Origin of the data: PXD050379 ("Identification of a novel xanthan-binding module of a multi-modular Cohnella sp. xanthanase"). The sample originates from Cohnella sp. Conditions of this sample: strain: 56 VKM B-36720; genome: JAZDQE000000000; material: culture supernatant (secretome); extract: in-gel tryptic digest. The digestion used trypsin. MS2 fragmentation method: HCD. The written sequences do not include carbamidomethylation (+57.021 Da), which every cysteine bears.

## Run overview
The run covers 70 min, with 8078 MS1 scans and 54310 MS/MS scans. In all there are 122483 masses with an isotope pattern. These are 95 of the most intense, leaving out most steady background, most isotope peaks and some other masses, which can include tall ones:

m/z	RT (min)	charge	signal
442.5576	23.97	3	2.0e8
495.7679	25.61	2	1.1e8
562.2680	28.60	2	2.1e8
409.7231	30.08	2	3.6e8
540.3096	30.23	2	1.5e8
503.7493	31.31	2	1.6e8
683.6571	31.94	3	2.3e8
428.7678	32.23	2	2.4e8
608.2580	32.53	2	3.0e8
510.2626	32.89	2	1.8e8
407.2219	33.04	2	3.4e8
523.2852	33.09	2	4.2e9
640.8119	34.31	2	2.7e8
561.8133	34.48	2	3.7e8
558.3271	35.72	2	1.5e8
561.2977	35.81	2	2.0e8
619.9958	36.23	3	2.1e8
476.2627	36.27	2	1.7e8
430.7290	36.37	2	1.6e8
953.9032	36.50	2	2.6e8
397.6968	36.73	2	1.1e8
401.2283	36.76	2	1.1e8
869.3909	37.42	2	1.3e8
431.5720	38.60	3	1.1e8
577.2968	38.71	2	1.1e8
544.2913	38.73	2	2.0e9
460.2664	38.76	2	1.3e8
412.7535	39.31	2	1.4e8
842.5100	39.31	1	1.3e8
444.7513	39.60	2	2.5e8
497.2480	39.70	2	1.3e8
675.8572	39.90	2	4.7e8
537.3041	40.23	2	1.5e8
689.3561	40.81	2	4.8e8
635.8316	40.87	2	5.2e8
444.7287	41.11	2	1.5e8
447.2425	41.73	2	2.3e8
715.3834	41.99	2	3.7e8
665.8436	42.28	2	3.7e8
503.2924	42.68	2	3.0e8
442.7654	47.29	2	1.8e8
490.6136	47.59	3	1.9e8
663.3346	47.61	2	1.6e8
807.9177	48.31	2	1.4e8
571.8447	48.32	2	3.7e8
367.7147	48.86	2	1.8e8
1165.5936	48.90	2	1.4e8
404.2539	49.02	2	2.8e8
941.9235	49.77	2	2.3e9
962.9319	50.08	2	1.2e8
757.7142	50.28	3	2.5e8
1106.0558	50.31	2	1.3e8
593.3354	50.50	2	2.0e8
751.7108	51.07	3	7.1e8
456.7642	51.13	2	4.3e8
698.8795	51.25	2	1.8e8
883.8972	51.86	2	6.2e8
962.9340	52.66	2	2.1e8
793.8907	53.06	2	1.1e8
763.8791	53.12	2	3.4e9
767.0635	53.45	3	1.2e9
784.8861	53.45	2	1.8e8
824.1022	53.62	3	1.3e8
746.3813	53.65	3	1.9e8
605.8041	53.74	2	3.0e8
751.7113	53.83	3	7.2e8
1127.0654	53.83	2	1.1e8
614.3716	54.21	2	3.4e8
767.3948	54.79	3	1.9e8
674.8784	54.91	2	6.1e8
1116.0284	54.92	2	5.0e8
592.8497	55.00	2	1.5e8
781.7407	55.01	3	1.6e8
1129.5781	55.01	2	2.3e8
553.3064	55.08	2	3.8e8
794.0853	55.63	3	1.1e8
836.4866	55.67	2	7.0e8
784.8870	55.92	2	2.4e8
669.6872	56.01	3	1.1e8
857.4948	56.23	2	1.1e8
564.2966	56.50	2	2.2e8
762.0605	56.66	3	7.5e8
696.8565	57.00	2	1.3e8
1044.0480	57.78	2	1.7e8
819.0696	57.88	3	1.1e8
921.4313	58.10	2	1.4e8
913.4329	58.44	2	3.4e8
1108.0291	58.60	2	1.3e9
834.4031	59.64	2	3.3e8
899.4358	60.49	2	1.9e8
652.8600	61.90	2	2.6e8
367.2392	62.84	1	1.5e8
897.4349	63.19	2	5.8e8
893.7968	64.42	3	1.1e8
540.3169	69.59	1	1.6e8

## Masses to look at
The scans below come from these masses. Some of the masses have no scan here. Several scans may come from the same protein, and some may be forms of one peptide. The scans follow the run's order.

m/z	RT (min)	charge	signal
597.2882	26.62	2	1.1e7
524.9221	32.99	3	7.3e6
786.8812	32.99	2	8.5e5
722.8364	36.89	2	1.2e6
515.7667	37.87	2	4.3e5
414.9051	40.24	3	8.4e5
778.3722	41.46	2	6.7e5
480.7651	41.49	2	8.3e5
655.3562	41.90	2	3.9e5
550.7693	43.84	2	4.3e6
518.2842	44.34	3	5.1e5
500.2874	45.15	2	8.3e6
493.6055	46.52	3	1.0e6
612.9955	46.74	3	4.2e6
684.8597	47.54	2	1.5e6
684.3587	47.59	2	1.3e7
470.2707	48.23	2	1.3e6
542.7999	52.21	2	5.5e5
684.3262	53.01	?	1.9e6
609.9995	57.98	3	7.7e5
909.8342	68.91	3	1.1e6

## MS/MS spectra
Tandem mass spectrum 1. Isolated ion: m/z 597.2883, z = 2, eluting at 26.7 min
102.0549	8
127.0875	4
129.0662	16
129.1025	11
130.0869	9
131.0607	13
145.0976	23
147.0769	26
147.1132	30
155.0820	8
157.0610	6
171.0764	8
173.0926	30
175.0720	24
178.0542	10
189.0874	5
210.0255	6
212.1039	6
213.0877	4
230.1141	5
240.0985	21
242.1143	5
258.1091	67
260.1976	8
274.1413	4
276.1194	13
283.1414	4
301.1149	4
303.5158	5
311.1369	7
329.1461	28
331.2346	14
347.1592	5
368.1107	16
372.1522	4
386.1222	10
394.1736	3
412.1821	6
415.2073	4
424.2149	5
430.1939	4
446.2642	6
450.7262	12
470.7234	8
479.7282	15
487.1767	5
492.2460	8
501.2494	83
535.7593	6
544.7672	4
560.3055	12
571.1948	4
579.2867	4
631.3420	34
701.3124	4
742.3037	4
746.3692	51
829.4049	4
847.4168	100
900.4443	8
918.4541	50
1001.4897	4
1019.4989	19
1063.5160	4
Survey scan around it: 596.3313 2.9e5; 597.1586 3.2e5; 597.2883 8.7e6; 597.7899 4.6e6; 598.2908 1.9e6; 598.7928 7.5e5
Labelled peaks:
y1-H2O 129.10
y1-NH3 130.09
int(TA-CO) 145.10
a2 147.08
y1 147.11
int(TA-H2O) 155.08
b2-H2O 157.06
int(ST-H2O) 171.08
int(TA) 173.09
b2 175.07
int(ST) 189.09
b3-H2O 258.11
y2 260.20
int(TAT) 274.14
b3 276.12
int(DAN) 301.11
b4-H2O 329.15
y3 331.23
b4 347.16
int(ANDA) 372.15
y8-H2O++ 415.21
y8++ 424.21
b5-H2O 430.19
y4 446.26
y9-H2O++ 450.73
y10-H2O++ 501.25
y11-H2O++ 544.77
y5 560.31
y6 631.34
y7 746.37
y8-H2O 829.40
y8 847.42
y9-H2O 900.44
y9 918.45
y10-H2O 1001.49
y10 1019.50
Best hit: SSTATDANDAIK (confidence 0.99)

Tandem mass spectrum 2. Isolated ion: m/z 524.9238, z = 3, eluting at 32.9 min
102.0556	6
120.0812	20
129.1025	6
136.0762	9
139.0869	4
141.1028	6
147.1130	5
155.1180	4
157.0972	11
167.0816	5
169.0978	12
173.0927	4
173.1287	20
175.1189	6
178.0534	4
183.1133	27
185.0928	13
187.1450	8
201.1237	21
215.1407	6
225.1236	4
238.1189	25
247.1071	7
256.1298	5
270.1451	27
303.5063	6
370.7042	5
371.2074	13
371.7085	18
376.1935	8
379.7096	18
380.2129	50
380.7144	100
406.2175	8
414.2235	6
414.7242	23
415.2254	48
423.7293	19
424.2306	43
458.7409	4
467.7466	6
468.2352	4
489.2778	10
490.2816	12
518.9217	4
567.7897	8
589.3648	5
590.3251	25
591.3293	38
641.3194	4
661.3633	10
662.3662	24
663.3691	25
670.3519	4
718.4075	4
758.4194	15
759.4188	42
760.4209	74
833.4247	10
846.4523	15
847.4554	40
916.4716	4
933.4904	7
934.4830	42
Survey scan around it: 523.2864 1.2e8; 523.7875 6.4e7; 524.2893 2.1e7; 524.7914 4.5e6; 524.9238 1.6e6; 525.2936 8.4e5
Labelled peaks:
Imm-E 102.06
Imm-F 120.08
y1-H2O 129.10
Imm-Y 136.08
y1 147.11
y8-H2O++ 458.74
y8++ 467.75
p-H2O+++ 518.92
y10++ 567.79
y5 589.36
y11++ 641.32
y6 718.41
y7 833.42
y8-H2O 916.47
y8 934.48
Best hit: QYFAETDETVNKK (confidence 0.90)

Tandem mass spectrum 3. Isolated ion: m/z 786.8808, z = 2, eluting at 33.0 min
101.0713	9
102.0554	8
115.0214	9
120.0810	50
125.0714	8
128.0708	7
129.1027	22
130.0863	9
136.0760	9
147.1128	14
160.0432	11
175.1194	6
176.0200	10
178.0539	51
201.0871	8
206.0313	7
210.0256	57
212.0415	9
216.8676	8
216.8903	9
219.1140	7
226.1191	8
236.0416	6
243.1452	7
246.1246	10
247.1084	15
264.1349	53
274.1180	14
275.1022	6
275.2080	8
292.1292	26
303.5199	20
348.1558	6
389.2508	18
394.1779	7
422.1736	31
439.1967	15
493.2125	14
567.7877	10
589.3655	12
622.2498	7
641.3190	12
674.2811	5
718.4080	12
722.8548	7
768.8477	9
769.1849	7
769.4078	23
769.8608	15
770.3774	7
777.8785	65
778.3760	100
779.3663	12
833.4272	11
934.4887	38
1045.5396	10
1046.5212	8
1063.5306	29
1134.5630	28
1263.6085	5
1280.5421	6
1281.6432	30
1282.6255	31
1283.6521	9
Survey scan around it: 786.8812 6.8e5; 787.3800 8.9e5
Same neutral mass as scan 2, in a different charge state and at about the same time. Shared peaks include that scan's y1, y5, y6, y7, y8, y10++ and y11++.
Labelled peaks:
a1 101.07
Imm-E 102.06
Imm-F 120.08
y1-H2O 129.10
y1-NH3 130.09
Imm-Y 136.08
y1 147.11
int(AE) 201.09
int(FA) 219.11
int(NK) 243.15
a2 264.13
b2-H2O 274.12
b2-NH3 275.10
y2 275.21
b2 292.13
int(FAE) 348.16
y3 389.25
b3-NH3 422.17
b3 439.20
b4-NH3 493.21
y10++ 567.79
y5 589.37
b5-NH3 622.25
y11++ 641.32
y6 718.41
y12++ 722.85
p-H2O++ 777.88
p-NH3++ 778.38
y7 833.43
y8 934.49
y9 1063.53
y10 1134.56
y11-H2O 1263.61
b11-H2O 1280.54
y11 1281.64
Best hit: QYFAETDETVNKK (confidence 0.99)

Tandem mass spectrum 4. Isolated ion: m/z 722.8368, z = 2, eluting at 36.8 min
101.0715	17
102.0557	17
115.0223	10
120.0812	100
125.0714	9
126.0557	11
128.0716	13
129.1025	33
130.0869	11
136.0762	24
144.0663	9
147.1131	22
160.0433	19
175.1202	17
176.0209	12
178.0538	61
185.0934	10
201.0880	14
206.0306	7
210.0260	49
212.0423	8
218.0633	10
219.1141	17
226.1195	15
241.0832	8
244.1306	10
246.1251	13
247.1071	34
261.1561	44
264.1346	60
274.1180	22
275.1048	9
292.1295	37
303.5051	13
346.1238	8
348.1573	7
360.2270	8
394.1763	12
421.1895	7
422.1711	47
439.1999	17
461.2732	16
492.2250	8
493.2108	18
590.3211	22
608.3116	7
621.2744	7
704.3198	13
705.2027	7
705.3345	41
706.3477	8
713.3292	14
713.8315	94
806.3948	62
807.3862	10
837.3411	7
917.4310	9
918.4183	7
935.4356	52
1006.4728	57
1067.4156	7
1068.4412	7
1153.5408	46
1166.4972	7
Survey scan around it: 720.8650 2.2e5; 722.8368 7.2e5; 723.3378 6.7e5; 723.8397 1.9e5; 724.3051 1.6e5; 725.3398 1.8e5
Relative to scan 3, this peptide measures about 128.09 Da lighter. Shared peaks include scan 3's b2, b3 and y1. Moved by the same mass: that scan's y3 to 261.16 (y2 here), y5 to 461.27 (y4 here), y6 to 590.32 (y5 here), y7 to 705.33 (y6 here), y8 to 806.39 (y7 here).
Labelled peaks:
a1 101.07
Imm-E 102.06
Imm-F 120.08
y1-H2O 129.10
y1-NH3 130.09
Imm-Y 136.08
y1 147.11
int(AE) 201.09
int(FA) 219.11
y2-NH3 244.13
y2 261.16
a2 264.13
b2-H2O 274.12
b2-NH3 275.10
b2 292.13
int(ETD) 346.12
int(FAE) 348.16
y3 360.23
b3-H2O 421.19
b3-NH3 422.17
b3 439.20
y4 461.27
b4-H2O 492.23
b4-NH3 493.21
y5 590.32
b5-H2O 621.27
y6 705.33
p-H2O++ 713.83
y7 806.39
b7-H2O 837.34
y8-H2O 917.43
y8-NH3 918.42
y8 935.44
y9 1006.47
y10 1153.54
b10-H2O 1166.50
Best hit: QYFAETDETVNK (confidence 0.99)

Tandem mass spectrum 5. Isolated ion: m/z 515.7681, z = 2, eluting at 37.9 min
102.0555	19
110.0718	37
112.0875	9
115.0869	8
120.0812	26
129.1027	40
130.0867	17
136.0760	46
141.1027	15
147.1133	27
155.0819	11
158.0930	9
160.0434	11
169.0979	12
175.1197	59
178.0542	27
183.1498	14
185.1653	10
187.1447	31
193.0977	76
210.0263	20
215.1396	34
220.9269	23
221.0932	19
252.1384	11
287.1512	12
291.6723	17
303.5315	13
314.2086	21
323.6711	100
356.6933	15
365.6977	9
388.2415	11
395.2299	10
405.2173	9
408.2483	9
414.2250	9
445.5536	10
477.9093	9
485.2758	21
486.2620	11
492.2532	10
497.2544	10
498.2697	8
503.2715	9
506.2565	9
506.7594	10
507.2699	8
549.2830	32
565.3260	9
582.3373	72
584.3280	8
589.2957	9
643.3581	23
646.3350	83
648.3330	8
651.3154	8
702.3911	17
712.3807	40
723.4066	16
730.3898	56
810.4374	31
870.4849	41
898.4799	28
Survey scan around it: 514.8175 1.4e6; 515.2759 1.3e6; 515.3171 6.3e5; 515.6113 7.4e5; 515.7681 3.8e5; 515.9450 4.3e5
Labelled peaks:
Imm-F 120.08
y1-H2O 129.10
y1-NH3 130.09
Imm-Y 136.08
y1 147.11
a2 193.10
b2 221.09
y3 395.23
p-H2O++ 506.76
y7 723.41
y8 810.44
Best hit: GYSGTAVFTK (confidence 0.99)

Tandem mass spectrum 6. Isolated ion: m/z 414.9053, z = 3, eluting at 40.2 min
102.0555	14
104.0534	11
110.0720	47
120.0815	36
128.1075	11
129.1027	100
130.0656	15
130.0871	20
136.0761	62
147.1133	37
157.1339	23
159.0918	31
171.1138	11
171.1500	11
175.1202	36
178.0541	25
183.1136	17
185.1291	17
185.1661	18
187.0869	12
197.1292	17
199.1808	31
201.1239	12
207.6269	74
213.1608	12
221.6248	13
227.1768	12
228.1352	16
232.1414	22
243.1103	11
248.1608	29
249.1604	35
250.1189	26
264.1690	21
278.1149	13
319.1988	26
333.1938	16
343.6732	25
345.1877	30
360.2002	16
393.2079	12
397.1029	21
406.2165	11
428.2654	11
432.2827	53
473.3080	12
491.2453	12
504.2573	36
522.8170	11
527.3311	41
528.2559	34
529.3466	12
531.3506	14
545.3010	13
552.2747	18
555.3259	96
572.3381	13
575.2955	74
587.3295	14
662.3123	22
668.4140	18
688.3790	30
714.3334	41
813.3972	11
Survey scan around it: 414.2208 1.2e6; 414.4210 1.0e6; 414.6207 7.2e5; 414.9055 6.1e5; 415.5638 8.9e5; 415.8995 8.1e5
Labelled peaks:
y1-H2O 129.10
y1-NH3 130.09
y1 147.11
Imm-W 159.09
b4++ 221.62
int(AGN) 243.11
y2 333.19
b3 345.19
y4 504.26
a5 527.33
b5 555.33
y5 575.30
b6 668.41
y6 688.38
Best hit: SRTPIIAGNWK (confidence 0.99)

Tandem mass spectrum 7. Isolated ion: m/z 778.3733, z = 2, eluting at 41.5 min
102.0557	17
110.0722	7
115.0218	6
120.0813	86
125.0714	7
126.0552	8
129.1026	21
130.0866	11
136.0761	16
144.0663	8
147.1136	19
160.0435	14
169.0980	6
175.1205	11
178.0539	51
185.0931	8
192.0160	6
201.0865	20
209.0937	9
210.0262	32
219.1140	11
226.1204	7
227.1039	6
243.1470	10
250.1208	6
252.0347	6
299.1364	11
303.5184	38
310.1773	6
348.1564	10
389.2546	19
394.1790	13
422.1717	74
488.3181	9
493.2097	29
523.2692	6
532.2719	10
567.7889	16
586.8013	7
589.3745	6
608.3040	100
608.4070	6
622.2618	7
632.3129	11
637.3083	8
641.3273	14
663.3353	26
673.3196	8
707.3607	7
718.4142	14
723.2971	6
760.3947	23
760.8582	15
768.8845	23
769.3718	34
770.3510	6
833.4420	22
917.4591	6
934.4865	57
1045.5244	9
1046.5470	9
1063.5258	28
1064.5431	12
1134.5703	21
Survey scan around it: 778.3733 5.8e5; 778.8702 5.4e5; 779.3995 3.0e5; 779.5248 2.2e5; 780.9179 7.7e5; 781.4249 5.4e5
Against scan 3, this peptide measures about 17.02 Da lighter. Recurring here: that scan's y5, y6, y7, y8, y9, y10, y10++ and y11++. Moved by the same mass: scan 3's b3 to 422.17.
Labelled peaks:
Imm-E 102.06
Imm-F 120.08
y1-H2O 129.10
y1-NH3 130.09
Imm-Y 136.08
y1 147.11
int(AE) 201.09
int(FA) 219.11
int(NK) 243.15
int(FAE) 348.16
y3 389.25
a3 394.18
b3 422.17
y4 488.32
b4 493.21
y9-H2O++ 523.27
y9++ 532.27
y10++ 567.79
y5 589.37
b5 622.26
y11-H2O++ 632.31
y11++ 641.33
y6 718.41
b6 723.30
p-H2O++ 769.37
y7 833.44
y8-NH3 917.46
y8 934.49
y9-H2O 1045.52
y9 1063.53
y10 1134.57
Best hit: [-17.0265]-QYFAETDETVNKK (confidence 0.99)

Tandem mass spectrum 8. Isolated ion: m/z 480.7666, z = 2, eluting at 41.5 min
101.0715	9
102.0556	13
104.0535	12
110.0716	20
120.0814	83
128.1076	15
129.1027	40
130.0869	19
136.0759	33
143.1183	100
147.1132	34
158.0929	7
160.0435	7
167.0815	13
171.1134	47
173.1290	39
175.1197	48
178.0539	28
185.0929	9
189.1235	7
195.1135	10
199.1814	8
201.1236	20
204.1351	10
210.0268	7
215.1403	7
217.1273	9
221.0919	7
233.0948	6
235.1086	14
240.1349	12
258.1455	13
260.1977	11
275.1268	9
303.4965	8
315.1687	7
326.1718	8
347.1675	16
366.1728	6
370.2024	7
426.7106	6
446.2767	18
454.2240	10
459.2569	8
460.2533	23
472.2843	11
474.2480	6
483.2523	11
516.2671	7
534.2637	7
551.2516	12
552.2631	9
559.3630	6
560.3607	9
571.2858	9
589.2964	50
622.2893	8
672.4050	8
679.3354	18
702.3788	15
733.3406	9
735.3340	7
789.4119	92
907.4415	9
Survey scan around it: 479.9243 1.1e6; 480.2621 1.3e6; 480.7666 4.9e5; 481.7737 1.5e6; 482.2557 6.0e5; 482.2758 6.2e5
Labelled peaks:
Imm-E 102.06
a2 143.12
y1-NH3 158.09
b2 171.11
y1 175.12
b3-H2O 240.13
b3 258.15
y3 347.17
y4 460.25
y5-H2O 571.29
y5 589.30
y6 702.38
y7 789.41
Best hit: AVSIELGDR at M+1 (confidence 0.99)

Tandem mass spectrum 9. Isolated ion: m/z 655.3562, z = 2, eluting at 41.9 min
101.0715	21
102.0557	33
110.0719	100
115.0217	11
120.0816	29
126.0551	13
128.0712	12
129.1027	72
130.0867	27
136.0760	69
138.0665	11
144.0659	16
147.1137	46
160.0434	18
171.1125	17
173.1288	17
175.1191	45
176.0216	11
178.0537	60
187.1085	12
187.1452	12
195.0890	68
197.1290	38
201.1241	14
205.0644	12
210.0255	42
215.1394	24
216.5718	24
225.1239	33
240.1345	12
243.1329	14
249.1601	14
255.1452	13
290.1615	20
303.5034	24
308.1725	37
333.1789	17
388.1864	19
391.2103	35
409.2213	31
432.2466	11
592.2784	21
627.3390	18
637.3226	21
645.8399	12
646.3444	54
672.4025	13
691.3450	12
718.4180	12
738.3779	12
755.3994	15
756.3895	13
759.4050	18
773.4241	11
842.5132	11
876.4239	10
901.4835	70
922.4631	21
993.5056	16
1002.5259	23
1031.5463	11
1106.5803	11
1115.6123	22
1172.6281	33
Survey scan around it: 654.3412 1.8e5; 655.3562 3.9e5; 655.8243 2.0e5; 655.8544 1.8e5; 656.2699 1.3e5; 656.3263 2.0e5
Labelled peaks:
Imm-E 102.06
Imm-H 110.07
y1-H2O 129.10
y1-NH3 130.09
y1 147.11
b2 195.09
b3-H2O 290.16
b3 308.17
y3 333.18
b4-H2O 391.21
b4 409.22
y4 432.25
y5 592.28
p-H2O++ 646.34
y6 691.35
b7 718.42
y8 901.48
y9 1002.53
y10 1115.61
y11 1172.63
Best hit: HGLTPIVCVGEK (confidence 0.99)

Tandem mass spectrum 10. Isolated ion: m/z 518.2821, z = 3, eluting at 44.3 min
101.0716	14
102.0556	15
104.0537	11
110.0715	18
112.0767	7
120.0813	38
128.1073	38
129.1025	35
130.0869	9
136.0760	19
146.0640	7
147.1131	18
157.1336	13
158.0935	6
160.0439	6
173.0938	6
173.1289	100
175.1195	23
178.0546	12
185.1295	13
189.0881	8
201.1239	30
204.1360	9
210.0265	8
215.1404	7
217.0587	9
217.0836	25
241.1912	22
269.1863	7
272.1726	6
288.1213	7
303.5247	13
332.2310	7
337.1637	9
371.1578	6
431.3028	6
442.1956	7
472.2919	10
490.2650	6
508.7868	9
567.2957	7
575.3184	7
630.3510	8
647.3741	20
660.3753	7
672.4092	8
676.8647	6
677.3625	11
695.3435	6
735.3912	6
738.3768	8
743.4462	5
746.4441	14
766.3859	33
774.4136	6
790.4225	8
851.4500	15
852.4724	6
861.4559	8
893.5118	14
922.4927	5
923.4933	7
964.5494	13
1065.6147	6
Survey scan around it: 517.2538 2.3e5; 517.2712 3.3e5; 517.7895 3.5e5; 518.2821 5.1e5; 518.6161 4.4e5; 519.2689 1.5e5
Labelled peaks:
Imm-E 102.06
Imm-F 120.08
y1-H2O 129.10
y1-NH3 130.09
y1 147.11
a2 173.13
b2 201.12
y2 204.14
int(SEA) 288.12
y3 332.23
y4 431.30
y6-NH3 630.35
y6 647.37
y13++ 676.86
b14-NH3++ 695.34
y7 746.44
y8 893.51
y9 964.55
Best hit: TVSEATAFVSEVKGK (confidence 0.99)

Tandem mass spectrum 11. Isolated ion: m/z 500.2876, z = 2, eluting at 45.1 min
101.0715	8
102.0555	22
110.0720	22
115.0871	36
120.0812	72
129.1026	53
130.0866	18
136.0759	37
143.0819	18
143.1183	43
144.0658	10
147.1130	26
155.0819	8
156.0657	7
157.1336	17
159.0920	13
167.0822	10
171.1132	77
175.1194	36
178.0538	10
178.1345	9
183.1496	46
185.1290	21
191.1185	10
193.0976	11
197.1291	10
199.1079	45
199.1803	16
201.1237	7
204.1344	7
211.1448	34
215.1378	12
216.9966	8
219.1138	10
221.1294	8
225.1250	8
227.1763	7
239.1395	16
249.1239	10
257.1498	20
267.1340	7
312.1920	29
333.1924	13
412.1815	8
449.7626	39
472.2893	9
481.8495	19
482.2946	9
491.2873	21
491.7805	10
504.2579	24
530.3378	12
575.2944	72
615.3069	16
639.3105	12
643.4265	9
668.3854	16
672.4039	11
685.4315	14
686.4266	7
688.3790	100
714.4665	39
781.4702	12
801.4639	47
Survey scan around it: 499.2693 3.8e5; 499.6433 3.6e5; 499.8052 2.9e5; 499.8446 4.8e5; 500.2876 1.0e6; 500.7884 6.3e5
Compared with scan 6, the neutral mass is about 243.13 Da lighter. The peaks in common include scan 6's y1, y2, y4, y5 and y6. Shifted by that mass: scan 6's b5 to 312.19 (b3 here).
Labelled peaks:
y1-H2O 129.10
y1-NH3 130.09
y1 147.11
Imm-W 159.09
a2 171.11
b2 199.11
b3 312.19
y2 333.19
y8++ 449.76
y4 504.26
y5 575.29
y6 688.38
y7 801.46
Best hit: TPIIAGNWK (confidence 0.99)

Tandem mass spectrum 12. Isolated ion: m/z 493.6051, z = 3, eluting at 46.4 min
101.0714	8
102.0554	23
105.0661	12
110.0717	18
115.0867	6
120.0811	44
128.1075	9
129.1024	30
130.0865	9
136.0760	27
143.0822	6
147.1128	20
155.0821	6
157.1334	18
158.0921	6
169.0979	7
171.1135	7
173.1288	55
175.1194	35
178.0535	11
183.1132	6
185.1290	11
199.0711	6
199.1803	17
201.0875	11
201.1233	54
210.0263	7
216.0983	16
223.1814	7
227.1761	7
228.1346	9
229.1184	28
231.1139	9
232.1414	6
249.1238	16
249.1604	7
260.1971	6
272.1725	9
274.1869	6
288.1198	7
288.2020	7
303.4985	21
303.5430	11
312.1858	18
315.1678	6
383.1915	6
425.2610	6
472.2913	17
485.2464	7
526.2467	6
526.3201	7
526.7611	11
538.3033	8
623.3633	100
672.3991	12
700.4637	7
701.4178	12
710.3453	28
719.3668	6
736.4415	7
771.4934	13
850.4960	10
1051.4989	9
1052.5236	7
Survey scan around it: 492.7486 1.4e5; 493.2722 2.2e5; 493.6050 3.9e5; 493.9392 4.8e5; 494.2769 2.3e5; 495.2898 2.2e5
Labelled peaks:
Imm-E 102.06
Imm-H 110.07
y1-NH3 158.09
y1 175.12
a2 201.12
b2 229.12
int(AES) 288.12
y5++ 312.19
int(SLN) 315.17
y3 425.26
y4 526.32
y5 623.36
y6 736.44
y7 850.50
Best hit: VEAESLNIPTLHR (confidence 0.99)

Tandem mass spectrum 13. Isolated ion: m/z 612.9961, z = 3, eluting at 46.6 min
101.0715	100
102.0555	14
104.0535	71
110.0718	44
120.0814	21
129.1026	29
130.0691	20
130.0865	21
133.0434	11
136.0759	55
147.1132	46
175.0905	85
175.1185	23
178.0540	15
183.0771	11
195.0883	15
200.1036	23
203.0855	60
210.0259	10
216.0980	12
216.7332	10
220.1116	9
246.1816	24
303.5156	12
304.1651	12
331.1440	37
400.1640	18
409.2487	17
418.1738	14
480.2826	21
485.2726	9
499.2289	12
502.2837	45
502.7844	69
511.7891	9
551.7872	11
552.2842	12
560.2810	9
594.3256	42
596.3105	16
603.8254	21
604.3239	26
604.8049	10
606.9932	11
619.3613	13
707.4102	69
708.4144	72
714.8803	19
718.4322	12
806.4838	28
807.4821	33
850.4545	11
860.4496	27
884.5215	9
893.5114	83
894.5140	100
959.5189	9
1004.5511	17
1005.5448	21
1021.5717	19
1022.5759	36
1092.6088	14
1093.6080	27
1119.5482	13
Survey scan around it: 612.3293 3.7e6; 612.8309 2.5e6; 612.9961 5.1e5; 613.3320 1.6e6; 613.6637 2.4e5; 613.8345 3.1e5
Against scan 9, this peptide measures about 527.27 Da heavier. The peaks in common include scan 9's b2 and b7. Shifted by that mass: that scan's y3 to 860.45 (y7 here), y4 to 959.52 (y8 here), y5 to 1119.55 (y9 here).
Labelled peaks:
Imm-E 102.06
Imm-H 110.07
Imm-C(cam) 133.04
y1 175.12
b2 195.09
y2 304.17
y9++ 560.28
p-H2O+++ 606.99
b6 619.36
y12++ 714.88
b7 718.43
y15++ 850.45
y7 860.45
y8 959.52
y9 1119.55
Best hit: HGLTPIVCVGEKLEER (confidence 0.90)

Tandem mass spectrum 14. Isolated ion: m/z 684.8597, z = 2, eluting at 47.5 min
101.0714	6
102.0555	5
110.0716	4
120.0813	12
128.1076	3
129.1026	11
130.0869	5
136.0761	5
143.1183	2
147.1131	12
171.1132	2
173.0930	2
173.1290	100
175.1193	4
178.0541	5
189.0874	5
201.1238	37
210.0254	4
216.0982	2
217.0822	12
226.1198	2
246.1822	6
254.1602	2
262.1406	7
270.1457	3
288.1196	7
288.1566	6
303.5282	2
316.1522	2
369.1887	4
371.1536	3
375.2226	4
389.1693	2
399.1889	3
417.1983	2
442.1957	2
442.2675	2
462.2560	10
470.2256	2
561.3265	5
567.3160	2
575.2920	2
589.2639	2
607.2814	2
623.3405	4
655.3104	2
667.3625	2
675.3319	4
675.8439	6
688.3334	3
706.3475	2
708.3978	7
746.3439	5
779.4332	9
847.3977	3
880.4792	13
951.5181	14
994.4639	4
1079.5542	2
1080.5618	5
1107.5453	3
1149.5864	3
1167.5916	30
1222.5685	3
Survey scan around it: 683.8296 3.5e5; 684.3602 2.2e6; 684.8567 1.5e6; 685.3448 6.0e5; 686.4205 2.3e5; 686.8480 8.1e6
Labelled peaks:
Imm-E 102.06
Imm-F 120.08
y1-H2O 129.10
y1-NH3 130.09
y1 147.11
int(AT) 173.09
a2 173.13
int(SE-CO) 189.09
b2 201.12
int(SE) 217.08
y2 246.18
b3-H2O 270.15
int(SEA) 288.12
b3 288.16
int(VSE) 316.15
y3 375.22
int(SEAT) 389.17
b4-H2O 399.19
b4 417.20
y4 462.26
b5-H2O 470.23
y5 561.33
y11-H2O++ 575.29
p-NH3++ 675.84
y6 708.40
y7 779.43
y8 880.48
y9 951.52
y10 1080.56
y11-H2O 1149.59
y11 1167.59
Best hit: TVSEATAFVSEVK at M+1 (confidence 0.99)

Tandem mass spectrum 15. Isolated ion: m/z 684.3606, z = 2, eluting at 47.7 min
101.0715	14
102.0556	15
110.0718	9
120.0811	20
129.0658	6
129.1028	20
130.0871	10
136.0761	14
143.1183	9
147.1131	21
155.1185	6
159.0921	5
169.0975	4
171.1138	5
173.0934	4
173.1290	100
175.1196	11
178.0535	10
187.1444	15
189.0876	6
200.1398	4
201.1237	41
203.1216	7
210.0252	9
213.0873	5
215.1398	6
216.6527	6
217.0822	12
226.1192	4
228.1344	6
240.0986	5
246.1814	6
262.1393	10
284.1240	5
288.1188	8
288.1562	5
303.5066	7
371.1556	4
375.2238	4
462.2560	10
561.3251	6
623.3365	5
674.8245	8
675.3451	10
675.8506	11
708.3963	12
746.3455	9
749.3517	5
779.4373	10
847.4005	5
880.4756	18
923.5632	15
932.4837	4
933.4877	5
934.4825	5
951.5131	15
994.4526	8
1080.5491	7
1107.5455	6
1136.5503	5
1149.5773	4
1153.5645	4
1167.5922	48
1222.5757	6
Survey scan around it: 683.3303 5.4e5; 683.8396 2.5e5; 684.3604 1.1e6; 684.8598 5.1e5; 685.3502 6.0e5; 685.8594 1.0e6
Against scan 10, this peptide measures about 185.12 Da lighter. Shared peaks include scan 10's b2 and y1. Moved by the same mass: that scan's y4 to 246.18 (y2 here), y6 to 462.26 (y4 here), y7 to 561.33 (y5 here), y8 to 708.40 (y6 here), y9 to 779.44 (y7 here).
Labelled peaks:
Imm-E 102.06
Imm-F 120.08
y1-H2O 129.10
y1-NH3 130.09
y1 147.11
int(AT) 173.09
a2 173.13
int(SE-CO) 189.09
b2 201.12
int(SE) 217.08
y2 246.18
int(SEA) 288.12
b3 288.16
y3 375.22
y4 462.26
y5 561.33
p-NH3++ 675.85
y6 708.40
y7 779.44
y8 880.48
y9-NH3 934.48
y9 951.51
y10 1080.55
y11-H2O 1149.58
y11 1167.59
Best hit: TVSEATAFVSEVK (confidence 0.99)

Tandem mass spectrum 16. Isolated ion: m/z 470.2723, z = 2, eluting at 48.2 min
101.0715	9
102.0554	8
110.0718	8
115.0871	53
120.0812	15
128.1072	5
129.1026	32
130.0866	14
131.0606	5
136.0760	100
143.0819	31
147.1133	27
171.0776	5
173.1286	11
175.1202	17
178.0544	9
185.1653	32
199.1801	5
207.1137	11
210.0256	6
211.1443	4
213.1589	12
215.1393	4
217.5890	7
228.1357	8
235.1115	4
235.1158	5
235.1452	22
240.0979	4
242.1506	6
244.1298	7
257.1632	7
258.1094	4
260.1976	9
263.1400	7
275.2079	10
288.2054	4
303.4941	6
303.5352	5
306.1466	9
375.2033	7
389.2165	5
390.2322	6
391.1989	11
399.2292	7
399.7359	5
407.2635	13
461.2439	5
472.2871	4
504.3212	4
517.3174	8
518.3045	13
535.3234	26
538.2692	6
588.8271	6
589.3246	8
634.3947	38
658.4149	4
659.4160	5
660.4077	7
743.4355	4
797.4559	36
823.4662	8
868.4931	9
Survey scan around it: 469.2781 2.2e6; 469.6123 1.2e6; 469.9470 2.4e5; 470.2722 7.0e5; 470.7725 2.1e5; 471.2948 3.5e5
Labelled peaks:
Imm-Q 101.07
a2 115.09
Imm-F 120.08
y1-H2O 129.10
y1-NH3 130.09
Imm-Y 136.08
b2 143.08
y1 147.11
int(VQ) 228.14
int(YV-CO) 235.15
y2 260.20
int(YV) 263.14
b3 306.15
int(VQF) 375.20
int(QFL) 389.22
int(YVQ) 391.20
y6++ 399.23
y3 407.26
y4-H2O 517.32
y4-NH3 518.30
y4 535.32
int(YVQF) 538.27
y5 634.39
y6 797.46
y7 868.49
Best hit: AAYVQFLK (confidence 0.99)

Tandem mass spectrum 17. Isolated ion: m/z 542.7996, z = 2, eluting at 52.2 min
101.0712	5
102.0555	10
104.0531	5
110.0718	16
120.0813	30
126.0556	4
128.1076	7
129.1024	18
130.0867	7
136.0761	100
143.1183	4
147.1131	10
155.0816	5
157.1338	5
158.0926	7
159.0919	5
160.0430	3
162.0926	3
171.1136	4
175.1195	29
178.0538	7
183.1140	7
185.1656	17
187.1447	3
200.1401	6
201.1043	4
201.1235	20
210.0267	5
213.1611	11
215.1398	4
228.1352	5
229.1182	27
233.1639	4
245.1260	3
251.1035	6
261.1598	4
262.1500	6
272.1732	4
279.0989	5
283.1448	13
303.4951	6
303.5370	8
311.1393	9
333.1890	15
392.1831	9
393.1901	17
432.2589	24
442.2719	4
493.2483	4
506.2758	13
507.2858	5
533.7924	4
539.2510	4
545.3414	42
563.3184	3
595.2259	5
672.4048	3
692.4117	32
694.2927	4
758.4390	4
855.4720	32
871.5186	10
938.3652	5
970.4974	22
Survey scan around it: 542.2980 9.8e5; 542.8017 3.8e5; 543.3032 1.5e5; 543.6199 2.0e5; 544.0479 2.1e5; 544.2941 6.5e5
Labelled peaks:
Imm-F 120.08
Imm-Y 136.08
y1-NH3 158.09
y1 175.12
int(LV-CO) 185.17
a2 201.12
int(LV) 213.16
b2 229.12
int(FL-CO) 233.16
int(DY-CO) 251.10
int(FL) 261.16
int(DY) 279.10
int(YF-CO) 283.14
int(YF) 311.14
y3 333.19
b3 392.18
y4 432.26
b4 539.25
y5 545.34
y6 692.41
y7 855.47
y8 970.50
Best hit: IDYFLVSAR at M+1 (confidence 0.98)

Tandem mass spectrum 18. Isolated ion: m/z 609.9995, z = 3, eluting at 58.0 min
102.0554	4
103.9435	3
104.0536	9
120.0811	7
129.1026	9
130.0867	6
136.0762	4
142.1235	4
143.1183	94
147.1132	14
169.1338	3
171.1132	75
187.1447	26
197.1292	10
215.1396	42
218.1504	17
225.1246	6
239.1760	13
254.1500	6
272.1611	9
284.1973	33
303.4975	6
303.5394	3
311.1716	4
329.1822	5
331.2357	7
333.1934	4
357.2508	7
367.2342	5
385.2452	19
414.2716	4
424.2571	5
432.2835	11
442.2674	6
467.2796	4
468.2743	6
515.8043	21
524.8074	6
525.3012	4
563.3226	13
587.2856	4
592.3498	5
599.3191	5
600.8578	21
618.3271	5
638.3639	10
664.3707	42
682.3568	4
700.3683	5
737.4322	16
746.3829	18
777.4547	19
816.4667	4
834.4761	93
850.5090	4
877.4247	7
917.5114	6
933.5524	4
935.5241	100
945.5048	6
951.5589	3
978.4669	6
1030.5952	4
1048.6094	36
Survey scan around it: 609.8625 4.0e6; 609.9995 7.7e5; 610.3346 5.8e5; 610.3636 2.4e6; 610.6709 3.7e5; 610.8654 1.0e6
Labelled peaks:
Imm-M 104.05
y1-H2O 129.10
y1-NH3 130.09
y1 147.11
b6-NH3++ 311.17
y2 333.19
b9-H2O++ 467.28
y5 618.33
b7 737.43
y7 746.38
b8 850.51
y8 877.42
b9-H2O 933.55
b9 951.56
y9 978.47
Best hit: [+27.9949]-VKPGDLVLTMGAGDIWK (confidence 0.35)

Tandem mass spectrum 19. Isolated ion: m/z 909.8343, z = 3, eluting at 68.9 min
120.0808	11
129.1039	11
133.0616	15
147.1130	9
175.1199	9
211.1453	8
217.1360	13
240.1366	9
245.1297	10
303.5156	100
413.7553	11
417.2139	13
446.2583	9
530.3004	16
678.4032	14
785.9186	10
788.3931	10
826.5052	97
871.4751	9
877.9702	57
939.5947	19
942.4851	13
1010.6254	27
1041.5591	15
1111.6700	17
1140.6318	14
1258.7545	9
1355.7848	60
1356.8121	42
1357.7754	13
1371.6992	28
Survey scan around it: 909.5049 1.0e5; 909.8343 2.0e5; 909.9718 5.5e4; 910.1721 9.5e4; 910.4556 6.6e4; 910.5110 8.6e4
Labelled peaks:
b3-H2O++ 120.08
y1-H2O 129.10
y1 147.11
int(LP) 211.15
int(PF-CO) 217.14
b3-NH3 240.14
int(PF) 245.13
y8++ 413.76
int(APFT) 417.21
y4 446.26
int(PFTAL) 530.30
y13++ 678.40
y8 826.51
y9 939.59
b10 942.49
y10 1010.63
b11 1041.56
y11 1111.67
b12 1140.63
y12 1258.75
y13 1355.78
b14 1371.70
Best hit: GKAEVAGVETVVCAPFTALPALVEAVK at M+1 (confidence 0.90)

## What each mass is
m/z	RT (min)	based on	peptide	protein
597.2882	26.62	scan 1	SSTATDANDAIK	tpiA
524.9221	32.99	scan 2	QYFAETDETVNKK	tpiA
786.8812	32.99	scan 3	QYFAETDETVNKK	tpiA
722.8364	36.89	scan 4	QYFAETDETVNK	tpiA
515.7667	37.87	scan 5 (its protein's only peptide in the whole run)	GYSGTAVFTK	Exodeoxyribonuclease III (A0ABT6TQ74) (rests on one peptide)
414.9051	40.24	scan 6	SRTPIIAGNWK	tpiA
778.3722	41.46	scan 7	[-17.0265]-QYFAETDETVNKK	tpiA
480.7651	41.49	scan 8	AVSIELGDR at M+1	murC
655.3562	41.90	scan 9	HGLTPIVCVGEK	tpiA
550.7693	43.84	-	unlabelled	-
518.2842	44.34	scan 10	TVSEATAFVSEVKGK	tpiA
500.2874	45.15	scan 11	TPIIAGNWK	tpiA
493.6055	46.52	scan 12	VEAESLNIPTLHR	murC
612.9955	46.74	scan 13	HGLTPIVCVGEKLEER	tpiA
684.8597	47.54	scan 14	TVSEATAFVSEVK at M+1	tpiA
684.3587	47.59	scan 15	TVSEATAFVSEVK	tpiA
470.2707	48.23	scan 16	AAYVQFLK	murC
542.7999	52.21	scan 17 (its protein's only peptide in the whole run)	IDYFLVSAR at M+1	Exodeoxyribonuclease III (A0ABT6TQ74) (rests on one peptide)
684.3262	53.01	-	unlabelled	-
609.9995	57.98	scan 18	[+27.9949]-VKPGDLVLTMGAGDIWK (only a guess)	murC, if the peptide is right
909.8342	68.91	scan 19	GKAEVAGVETVVCAPFTALPALVEAVK at M+1	tpiA

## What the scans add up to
- Scans 1, 2, 3, 4, 6, 7, 9, 10, 11, 13, 14, 15 and 19: 10 peptides of Triosephosphate isomerase (tpiA, A0ABT6TPL9, Cohnella hashimotonis). These scans cover residues 2-12, 16-55, 100-112, 119-134 and 177-188 of its 251 residues.
- Scans 5 and 17: 2 peptides of Exodeoxyribonuclease III (KB449_28470, A0ABT6TQ74, Cohnella hashimotonis). These scans cover residues 62-71 and 215-223 of its 259 residues.
- Scans 8, 12 and 16: 3 peptides of UDP-N-acetylmuramate--L-alanine ligase (murC, A0ABT6TDF5, Cohnella hashimotonis). These scans cover residues 81-93, 197-204 and 246-254 of its 462 residues. Scan 18 may belong here too.